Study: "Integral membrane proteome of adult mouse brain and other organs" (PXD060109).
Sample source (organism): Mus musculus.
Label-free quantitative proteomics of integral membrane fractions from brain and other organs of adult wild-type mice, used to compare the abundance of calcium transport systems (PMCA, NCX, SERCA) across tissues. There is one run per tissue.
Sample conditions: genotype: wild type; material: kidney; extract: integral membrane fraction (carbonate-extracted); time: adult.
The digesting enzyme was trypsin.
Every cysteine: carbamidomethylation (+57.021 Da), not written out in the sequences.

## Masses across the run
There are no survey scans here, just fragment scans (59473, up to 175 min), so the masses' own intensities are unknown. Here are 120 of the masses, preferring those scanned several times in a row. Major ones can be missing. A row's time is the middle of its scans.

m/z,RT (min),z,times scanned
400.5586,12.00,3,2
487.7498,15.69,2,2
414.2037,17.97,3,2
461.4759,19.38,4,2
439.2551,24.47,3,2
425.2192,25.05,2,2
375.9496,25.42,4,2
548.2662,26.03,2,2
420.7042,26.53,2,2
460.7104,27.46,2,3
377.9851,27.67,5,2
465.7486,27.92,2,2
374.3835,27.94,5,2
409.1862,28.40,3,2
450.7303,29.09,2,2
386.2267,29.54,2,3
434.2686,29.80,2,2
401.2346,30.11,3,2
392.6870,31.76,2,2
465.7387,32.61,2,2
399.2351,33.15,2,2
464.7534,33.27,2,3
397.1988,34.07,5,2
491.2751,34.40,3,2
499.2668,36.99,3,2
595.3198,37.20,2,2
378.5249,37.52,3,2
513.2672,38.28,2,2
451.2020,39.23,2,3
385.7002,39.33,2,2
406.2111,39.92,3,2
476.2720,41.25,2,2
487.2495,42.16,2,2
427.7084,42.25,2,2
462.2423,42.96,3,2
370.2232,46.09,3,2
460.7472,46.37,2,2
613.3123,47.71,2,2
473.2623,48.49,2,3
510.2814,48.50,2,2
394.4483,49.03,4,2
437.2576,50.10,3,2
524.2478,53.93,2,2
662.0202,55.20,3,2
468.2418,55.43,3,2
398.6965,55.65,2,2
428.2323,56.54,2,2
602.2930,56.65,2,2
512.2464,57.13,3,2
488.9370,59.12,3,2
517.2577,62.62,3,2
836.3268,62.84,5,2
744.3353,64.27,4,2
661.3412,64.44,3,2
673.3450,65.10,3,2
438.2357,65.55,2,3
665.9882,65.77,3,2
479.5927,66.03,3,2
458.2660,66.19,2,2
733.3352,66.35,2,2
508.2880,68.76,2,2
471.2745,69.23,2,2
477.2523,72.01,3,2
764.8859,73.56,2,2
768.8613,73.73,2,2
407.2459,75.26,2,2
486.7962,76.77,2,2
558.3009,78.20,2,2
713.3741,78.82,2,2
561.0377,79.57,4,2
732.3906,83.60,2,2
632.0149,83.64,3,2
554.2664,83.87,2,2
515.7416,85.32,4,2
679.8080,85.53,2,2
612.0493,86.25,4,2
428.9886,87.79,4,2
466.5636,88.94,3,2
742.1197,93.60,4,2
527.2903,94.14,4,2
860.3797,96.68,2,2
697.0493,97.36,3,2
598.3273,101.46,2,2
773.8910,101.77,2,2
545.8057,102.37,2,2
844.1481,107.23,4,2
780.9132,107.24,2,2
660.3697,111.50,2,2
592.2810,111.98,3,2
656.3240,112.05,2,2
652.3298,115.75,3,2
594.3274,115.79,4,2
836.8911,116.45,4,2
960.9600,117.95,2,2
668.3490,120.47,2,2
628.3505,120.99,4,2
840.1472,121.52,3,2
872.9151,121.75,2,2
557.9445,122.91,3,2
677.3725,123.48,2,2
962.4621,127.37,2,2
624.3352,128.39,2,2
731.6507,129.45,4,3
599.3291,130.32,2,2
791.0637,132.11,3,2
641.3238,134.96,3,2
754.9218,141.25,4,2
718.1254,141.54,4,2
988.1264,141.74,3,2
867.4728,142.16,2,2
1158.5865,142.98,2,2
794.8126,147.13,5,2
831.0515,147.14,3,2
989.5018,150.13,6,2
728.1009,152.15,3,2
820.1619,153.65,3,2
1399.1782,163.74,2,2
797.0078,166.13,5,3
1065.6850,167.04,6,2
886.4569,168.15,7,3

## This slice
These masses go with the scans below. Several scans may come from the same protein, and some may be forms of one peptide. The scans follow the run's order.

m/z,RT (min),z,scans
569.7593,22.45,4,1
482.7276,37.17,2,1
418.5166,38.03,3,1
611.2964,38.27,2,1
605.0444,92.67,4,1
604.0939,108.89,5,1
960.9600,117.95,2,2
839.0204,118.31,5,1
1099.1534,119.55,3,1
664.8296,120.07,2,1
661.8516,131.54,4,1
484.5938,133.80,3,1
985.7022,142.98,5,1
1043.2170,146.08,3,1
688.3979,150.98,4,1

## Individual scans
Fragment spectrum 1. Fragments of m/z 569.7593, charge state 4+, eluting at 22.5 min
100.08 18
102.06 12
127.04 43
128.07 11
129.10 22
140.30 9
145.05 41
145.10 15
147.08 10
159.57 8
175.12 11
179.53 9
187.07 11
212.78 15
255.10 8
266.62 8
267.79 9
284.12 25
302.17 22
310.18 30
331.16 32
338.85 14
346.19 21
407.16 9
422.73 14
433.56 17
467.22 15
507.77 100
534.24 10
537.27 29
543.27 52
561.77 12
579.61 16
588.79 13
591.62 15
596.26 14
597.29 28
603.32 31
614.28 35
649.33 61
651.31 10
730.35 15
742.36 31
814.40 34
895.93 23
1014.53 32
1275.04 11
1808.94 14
Best hit: no reliable match

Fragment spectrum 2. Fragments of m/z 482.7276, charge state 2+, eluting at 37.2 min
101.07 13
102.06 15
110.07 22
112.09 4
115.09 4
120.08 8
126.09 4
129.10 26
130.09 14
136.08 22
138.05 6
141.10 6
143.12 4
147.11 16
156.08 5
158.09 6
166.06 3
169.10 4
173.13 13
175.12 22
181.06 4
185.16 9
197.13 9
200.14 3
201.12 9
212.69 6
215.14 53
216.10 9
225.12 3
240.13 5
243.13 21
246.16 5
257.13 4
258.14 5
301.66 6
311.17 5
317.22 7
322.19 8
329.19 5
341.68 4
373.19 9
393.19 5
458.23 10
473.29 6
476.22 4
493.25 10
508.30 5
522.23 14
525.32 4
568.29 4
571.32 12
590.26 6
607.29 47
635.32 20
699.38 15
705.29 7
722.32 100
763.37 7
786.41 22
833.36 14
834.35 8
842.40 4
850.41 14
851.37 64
Best hit: IEDNGNFR
Reliability: firm
Marked peaks:
102.06 imm E
112.09 imm R-NH3
120.08 imm F
158.09 y1-NH3
175.12 y1
215.14 a2
225.12 b2-H2O
243.13 b2
322.19 y2
476.22 y4-NH3
493.25 y4
590.26 y5-NH3
607.29 y5
705.29 y6-NH3
722.32 y6
834.35 y7-NH3
851.37 y7
Apparently also in the isolation window: ISQLEM[+15.9949]AR, charge 2, m/z 482.25; its peaks: b2 201.12, y2 246.16, y3 393.19, y4 522.23, y5 635.32, y7 850.41

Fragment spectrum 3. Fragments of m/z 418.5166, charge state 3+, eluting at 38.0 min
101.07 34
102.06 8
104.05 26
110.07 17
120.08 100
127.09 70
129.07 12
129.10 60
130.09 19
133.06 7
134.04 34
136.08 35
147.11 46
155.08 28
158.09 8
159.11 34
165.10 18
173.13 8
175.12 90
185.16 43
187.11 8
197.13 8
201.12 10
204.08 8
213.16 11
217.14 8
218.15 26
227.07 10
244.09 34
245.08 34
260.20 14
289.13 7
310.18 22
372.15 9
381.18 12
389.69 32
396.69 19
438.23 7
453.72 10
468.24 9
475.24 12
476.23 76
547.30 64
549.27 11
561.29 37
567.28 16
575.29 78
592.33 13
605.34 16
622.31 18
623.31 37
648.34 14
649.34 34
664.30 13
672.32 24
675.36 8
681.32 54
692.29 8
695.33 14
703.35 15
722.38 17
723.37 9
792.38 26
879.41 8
Best hit: MDQSPGYYHR
Reliability: firm
Marked peaks:
101.07 imm Q
104.05 imm M
110.07 imm H
136.08 imm Y
158.09 y1-NH3
175.12 y1
396.69 y6++
475.24 y3
695.33 y5
792.38 y6
879.41 y7

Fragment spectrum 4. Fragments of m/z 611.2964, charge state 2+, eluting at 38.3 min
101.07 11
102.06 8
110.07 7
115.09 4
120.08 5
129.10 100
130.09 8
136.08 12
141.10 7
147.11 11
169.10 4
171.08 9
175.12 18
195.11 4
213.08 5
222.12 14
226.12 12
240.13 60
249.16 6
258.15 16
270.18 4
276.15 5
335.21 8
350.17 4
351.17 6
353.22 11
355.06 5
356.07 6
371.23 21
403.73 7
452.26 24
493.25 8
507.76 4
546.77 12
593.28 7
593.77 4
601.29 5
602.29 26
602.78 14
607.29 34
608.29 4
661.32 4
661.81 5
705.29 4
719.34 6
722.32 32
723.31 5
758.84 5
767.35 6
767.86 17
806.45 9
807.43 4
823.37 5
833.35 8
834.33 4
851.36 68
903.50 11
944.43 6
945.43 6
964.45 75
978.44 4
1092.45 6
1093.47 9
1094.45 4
Compared with scan 2, this peptide measures about 257.14 Da heavier. Recurring here: scan 2's y1, y4, y5, y6 and y7.
Best hit: EKIEDNGNFR
Reliability: firm
Marked peaks:
102.06 a1
120.08 imm F
175.12 y1
240.13 b2-H2O
258.15 b2
353.22 b3-H2O
371.23 b3
493.25 y4
546.77 y9++
602.29 p-H2O++
602.78 p-NH3++
607.29 y5
722.32 y6
833.35 y7-H2O
834.33 y7-NH3
851.36 y7
964.45 y8

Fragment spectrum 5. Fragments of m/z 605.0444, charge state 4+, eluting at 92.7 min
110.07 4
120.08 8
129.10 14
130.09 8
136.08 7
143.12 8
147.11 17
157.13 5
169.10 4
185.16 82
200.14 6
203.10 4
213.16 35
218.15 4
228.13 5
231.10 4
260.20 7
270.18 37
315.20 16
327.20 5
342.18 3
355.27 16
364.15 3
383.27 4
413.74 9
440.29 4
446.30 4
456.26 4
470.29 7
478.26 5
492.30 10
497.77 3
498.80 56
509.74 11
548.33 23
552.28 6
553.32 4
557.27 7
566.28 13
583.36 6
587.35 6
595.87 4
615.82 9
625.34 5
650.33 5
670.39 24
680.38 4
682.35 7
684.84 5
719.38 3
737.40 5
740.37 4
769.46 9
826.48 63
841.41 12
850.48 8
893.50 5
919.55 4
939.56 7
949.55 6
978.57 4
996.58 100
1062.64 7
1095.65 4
Best hit: TEALNHHNTLVCSVTDFYPAK
Reliability: firm
Marked peaks:
110.07 imm H
120.08 imm F
129.10 y1-H2O
130.09 y1-NH3
136.08 imm Y
147.11 y1
200.14 y2-H2O
203.10 a2
218.15 y2
231.10 b2
315.20 y3
478.26 y4
509.74 b9++
557.27 b10-H2O++
566.28 b10++
615.82 b11++
625.34 y5
740.37 y6
841.41 y7

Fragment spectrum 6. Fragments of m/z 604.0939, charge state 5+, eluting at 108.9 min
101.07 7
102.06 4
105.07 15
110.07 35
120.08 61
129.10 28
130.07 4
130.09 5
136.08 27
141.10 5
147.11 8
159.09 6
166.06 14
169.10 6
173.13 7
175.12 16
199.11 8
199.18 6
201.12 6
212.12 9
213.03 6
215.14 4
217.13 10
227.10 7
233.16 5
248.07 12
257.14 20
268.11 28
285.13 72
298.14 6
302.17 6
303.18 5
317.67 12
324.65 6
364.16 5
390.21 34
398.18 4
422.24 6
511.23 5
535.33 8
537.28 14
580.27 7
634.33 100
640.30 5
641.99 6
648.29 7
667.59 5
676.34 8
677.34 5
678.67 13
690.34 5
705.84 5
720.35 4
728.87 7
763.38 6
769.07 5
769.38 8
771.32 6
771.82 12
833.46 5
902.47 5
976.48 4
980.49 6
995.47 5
Best hit: FHPEHFLDAQGHFVKPEAFM[+15.9949]PFSAGR isolated at M+1
Reliability: fair
Other contenders: FHPEHFLDAQGHFVKP[+15.9949]EAFMPFSAGR isolated at M+1 (speculative)
The doubt is over which residue is modified.
Marked peaks (top candidate):
101.07 imm Q
102.06 imm E
110.07 imm H
120.08 imm F
175.12 y1
199.11 PE-CO internal
227.10 PE internal
257.14 a2
285.13 b2
298.14 PEA internal
303.18 y3
317.67 y6++
324.65 b5++
364.16 HPE internal
390.21 y4
398.18 b6++
511.23 b4
537.28 y5
634.33 y6
640.30 b11++
648.29 b5
677.34 y12++

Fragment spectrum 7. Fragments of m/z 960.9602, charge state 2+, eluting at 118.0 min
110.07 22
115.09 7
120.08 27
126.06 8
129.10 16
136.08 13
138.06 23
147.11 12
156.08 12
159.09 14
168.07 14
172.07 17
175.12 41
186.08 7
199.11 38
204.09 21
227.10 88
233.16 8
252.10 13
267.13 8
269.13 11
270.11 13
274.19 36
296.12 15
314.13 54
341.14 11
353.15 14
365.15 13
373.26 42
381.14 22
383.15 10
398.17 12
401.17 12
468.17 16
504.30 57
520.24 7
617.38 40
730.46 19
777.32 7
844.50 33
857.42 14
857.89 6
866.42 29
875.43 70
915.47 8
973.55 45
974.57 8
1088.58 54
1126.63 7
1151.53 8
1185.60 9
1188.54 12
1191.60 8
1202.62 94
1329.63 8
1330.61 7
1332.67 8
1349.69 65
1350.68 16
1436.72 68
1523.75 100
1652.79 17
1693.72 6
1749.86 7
Best hit: GNPESSFNDENLLMVVR
Reliability: firm
Marked peaks:
120.08 imm F
172.07 b2
175.12 y1
199.11 PE-CO internal
227.10 PE internal
252.10 b3-NH3
269.13 b3
274.19 y2
296.12 PES-H2O internal
314.13 PES internal
341.14 NPE internal
373.26 y3
381.14 b4-NH3
398.17 b4
401.17 PESS internal
468.17 b5-NH3
504.30 y4
617.38 y5
730.46 y6
844.50 y7
866.42 y15-H2O++
875.43 y15++
973.55 y8
1088.58 y9
1185.60 y10-NH3
1202.62 y10
1332.67 y11-NH3
1349.69 y11
1436.72 y12
1523.75 y13
1652.79 y14
1749.86 y15

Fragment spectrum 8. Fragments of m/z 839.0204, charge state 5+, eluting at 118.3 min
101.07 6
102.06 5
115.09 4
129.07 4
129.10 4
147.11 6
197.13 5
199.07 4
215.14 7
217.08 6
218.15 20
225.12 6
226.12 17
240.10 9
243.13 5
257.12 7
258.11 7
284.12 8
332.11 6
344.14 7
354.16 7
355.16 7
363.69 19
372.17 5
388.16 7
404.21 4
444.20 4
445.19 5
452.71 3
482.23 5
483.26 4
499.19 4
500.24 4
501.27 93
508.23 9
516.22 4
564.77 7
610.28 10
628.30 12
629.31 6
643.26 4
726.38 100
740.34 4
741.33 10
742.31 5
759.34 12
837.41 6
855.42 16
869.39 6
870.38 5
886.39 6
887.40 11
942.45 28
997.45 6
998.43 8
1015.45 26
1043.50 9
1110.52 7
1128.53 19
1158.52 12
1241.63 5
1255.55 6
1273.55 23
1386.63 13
Best hit: not identified
Part of the spectrum fits: ELEQQMQQILDDTSEPQPGEAK, charge 3, m/z 838.73; its peaks: y1 147.11, y2 218.15, b2 243.13, b3 372.17, y4 404.21, b4 500.24, y5 501.27, b5 628.30, y7 726.38, b6 759.34, y8 855.42, b7 887.40, y9 942.45, b8 1015.45, y10 1043.50, b9 1128.53, y11 1158.52, y12 1273.55, y13 1386.63

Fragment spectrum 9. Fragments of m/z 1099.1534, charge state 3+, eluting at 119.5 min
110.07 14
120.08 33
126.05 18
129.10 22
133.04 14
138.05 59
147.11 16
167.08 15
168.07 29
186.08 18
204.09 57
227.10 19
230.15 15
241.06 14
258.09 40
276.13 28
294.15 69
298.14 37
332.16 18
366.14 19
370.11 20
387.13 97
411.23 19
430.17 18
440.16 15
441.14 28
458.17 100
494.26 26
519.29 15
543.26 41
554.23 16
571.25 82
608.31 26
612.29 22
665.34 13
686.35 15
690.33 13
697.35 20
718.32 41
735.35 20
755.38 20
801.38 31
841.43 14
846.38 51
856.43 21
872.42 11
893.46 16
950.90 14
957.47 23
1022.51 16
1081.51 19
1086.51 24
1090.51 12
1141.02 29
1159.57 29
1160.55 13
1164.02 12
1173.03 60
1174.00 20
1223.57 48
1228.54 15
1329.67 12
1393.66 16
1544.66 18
Best hit: unidentified

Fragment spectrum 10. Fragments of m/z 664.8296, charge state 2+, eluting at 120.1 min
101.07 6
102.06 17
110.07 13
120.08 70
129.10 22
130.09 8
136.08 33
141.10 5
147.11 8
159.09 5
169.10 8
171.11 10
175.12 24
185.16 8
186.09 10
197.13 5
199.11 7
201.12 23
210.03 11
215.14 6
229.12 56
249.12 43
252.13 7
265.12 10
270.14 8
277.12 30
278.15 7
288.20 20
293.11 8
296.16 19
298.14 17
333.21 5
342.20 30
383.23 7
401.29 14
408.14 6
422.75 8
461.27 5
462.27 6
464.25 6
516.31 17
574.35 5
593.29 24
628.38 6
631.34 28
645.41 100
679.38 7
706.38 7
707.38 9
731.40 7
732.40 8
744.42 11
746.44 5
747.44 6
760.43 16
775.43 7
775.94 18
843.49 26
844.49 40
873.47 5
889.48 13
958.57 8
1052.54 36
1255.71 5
Best hit: FEYEDPFLIR
Reliability: firm
Marked peaks:
102.06 imm E
120.08 imm F
136.08 imm Y
175.12 y1
249.12 a2
277.12 b2
288.20 y2
401.29 y3
408.14 YED internal
628.38 y5-NH3
645.41 y5
760.43 y6
889.48 y7
1052.54 y8
Apparently also in the isolation window: VELVPPTPAEIPTAIQSVK, charge 3, m/z 663.71; its peaks: y1 147.11, b2 229.12, y3 333.21, b3 342.20, y7 746.44, y8 843.49

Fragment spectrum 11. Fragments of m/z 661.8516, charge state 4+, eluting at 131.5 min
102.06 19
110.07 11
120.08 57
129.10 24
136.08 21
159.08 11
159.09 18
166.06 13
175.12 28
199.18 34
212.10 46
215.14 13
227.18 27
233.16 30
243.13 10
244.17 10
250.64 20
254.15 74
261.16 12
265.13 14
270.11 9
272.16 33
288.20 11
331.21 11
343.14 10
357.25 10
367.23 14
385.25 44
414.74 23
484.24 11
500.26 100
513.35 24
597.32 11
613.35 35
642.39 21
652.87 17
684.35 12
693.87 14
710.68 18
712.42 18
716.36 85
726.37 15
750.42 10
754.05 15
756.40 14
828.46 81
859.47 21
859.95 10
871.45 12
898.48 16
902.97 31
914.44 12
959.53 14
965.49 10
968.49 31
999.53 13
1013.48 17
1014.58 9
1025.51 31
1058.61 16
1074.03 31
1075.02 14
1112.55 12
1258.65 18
Best hit: GTILLPNMSSMLKDESVWEKPLR
Reliability: firm
Marked peaks:
102.06 imm E
159.08 b2
159.09 imm W
175.12 y1
199.18 IL-CO internal
212.10 PN internal
215.14 TI internal
227.18 IL internal
244.17 a3
254.15 b3-H2O
272.16 b3
288.20 y2
343.14 PNM internal
357.25 a4
367.23 b4-H2O
385.25 b4
414.74 y6++
513.35 y4
642.39 y5
693.87 b13++
716.36 y18+++
750.42 y12++
754.05 b20+++
828.46 y6
902.97 y15++
968.49 y16++
1014.58 y8
1025.51 y17++
1074.03 y18++
1258.65 b12
Apparently also in the isolation window: IFPGDTILETGEVIPPMR, charge 3, m/z 662.35; its peaks: b2 261.16, y4 500.26, y5 613.35, y6 712.42, y8 898.48, y9 999.53

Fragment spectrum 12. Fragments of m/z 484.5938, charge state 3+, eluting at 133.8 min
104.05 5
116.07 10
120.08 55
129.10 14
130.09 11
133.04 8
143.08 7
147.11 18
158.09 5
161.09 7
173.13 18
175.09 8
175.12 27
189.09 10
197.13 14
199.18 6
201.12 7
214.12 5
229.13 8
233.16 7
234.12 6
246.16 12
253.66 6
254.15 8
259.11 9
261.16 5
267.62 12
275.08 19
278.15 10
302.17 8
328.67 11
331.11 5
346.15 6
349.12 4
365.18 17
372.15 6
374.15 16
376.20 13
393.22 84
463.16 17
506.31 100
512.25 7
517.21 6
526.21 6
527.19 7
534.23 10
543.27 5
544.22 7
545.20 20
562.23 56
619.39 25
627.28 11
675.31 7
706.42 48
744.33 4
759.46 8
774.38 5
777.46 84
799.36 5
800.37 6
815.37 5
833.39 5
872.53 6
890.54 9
Best hit: STCNVIASLIFAR
Reliability: firm
Marked peaks:
120.08 imm F
133.04 imm C(cam)
158.09 y1-NH3
161.09 a2
173.13 SL-CO internal
175.12 y1
189.09 b2
201.12 SL internal
214.12 NV internal
229.13 y2-NH3
233.16 IF-CO internal
246.16 y2
253.66 y4++
261.16 IF internal
275.08 CN internal
331.11 b3-H2O
349.12 b3
374.15 CNV internal
376.20 y3-NH3
393.22 y3
463.16 b4
506.31 y4
534.23 a5
544.22 b5-H2O
545.20 b5-NH3
562.23 b5
619.39 y5
675.31 b6
706.42 y6
759.46 y7-H2O
777.46 y7
815.37 b8-H2O
872.53 y8-H2O
890.54 y8

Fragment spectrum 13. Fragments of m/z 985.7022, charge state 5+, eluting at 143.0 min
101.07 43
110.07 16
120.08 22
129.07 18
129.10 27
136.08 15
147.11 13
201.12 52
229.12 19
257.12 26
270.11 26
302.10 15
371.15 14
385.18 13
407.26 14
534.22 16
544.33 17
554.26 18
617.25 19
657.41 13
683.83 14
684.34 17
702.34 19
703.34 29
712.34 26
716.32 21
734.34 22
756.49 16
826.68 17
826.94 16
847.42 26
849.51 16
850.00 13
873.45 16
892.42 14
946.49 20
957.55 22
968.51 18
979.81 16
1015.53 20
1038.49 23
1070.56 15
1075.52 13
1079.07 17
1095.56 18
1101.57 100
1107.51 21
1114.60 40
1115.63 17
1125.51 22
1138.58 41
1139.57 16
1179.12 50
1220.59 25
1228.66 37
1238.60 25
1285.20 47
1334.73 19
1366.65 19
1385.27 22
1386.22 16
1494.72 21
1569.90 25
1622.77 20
Best hit: no reliable match

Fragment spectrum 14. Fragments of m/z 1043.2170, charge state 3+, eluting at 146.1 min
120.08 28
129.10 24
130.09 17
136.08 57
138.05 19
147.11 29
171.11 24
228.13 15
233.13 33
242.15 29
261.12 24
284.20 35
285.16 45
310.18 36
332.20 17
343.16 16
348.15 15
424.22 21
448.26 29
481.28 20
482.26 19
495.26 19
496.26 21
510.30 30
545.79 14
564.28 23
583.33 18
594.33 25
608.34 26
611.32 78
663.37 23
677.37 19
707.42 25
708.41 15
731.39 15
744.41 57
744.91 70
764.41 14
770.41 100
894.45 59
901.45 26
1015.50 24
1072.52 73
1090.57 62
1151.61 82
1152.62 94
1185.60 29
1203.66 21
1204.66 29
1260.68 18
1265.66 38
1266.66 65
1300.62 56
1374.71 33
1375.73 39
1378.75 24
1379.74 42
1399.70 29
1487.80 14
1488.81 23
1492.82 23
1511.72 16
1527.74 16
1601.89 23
Best hit: YPPGPVPWPVLGNLLQVDLGNMPYSLYK
Reliability: firm
Marked peaks:
129.10 y1-H2O
130.09 y1-NH3
136.08 imm Y
147.11 y1
228.13 NL internal
233.13 a2
242.15 LQ internal
261.12 b2
285.16 LGN internal
310.18 y2
343.16 QVD internal
348.15 PYS internal
448.26 PPGPV internal
481.28 PVLGN internal
510.30 y4
611.32 b6
770.41 y6
894.45 b8
901.45 y7
1015.50 y8
1072.52 y9
1090.57 b10
1185.60 y10
1203.66 b11
1204.66 b11 isotope
1260.68 b12
1300.62 y11
1374.71 b13
1399.70 y12
1487.80 b14
1488.81 b14 isotope
1527.74 y13
Apparently also in the isolation window: VALFYLLNPYTILSCVAK, charge 2, m/z 1043.08; its peaks: b2 171.11, b3 284.20, y5 564.28, b5 594.33, y10 1151.61, y11 1265.66, y12 1378.75

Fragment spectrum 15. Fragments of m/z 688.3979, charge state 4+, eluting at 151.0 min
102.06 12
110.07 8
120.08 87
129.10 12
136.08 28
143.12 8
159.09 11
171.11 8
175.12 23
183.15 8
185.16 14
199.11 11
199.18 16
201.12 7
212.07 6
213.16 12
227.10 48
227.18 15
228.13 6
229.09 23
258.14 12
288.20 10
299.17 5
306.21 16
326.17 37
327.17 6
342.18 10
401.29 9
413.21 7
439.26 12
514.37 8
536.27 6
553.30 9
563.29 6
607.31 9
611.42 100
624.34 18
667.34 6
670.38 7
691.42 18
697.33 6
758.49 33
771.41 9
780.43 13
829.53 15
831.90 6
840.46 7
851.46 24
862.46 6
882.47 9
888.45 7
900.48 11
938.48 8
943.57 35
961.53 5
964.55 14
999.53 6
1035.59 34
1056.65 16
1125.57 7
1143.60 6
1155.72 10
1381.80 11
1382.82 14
Best hit: VLEQSLTEVSGLIPEVLNAFPILLR
Reliability: firm
Marked peaks:
102.06 imm E
120.08 imm F
143.12 GL-CO internal
171.11 GL internal
175.12 y1
185.16 a2
199.11 PE-CO internal
199.18 LI-CO internal
201.12 SL internal
213.16 b2
227.10 PE internal
227.18 LI internal
228.13 LN internal
258.14 SGL internal
288.20 y2
299.17 LNA internal
306.21 y5++
326.17 PEV internal
401.29 y3
439.26 IPEV internal
514.37 y4
553.30 PEVLN internal
611.42 y5
624.34 PEVLNA internal
670.38 b6
691.42 y12++
758.49 y6
829.53 y7
882.47 b8-H2O
900.48 b8
943.57 y8
999.53 b9
1056.65 y9
1125.57 b11-H2O
1143.60 b11
1155.72 y10
1381.80 y12

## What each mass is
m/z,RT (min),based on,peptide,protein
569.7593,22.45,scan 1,unknown,-
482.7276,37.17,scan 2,IEDNGNFR,Mup11 (or a close relative)
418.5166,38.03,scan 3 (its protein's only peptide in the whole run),MDQSPGYYHR,Grtp1 (rests on one peptide)
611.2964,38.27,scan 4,EKIEDNGNFR,Mup11 (or a close relative)
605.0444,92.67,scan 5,TEALNHHNTLVCSVTDFYPAK,H2-Ab1 (or a close relative)
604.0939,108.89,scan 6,FHPEHFLDAQGHFVKPEAFM[+15.9949]PFSAGR isolated at M+1 (site uncertain),Cyp2d9 (or a close relative)
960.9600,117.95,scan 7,GNPESSFNDENLLMVVR,Cyp2d9
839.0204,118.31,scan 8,unknown,-
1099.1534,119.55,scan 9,unknown,-
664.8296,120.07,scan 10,FEYEDPFLIR,Cyp2d9
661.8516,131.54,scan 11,GTILLPNMSSMLKDESVWEKPLR,Cyp2d9
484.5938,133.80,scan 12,STCNVIASLIFAR,Cyp2d9
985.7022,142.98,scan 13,unknown,-
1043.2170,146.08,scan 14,YPPGPVPWPVLGNLLQVDLGNMPYSLYK,Cyp2d9
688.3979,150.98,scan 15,VLEQSLTEVSGLIPEVLNAFPILLR,Cyp2d9

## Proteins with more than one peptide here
- Scans 2 and 4: 2 peptides of Major urinary protein 11 (Mup11, P04938). These scans cover residues 49-58 of its 181 residues. Each could also come from a close relative.
- Scans 6, 7, 10, 11, 12, 14 and 15: 7 peptides of Cytochrome P450 2D9 (Cyp2d9, P11714). These scans cover residues 36-63, 184-196, 198-207, 211-235, 287-303 and 395-443 of its 504 residues. 1 of the peptides could also come from a close relative.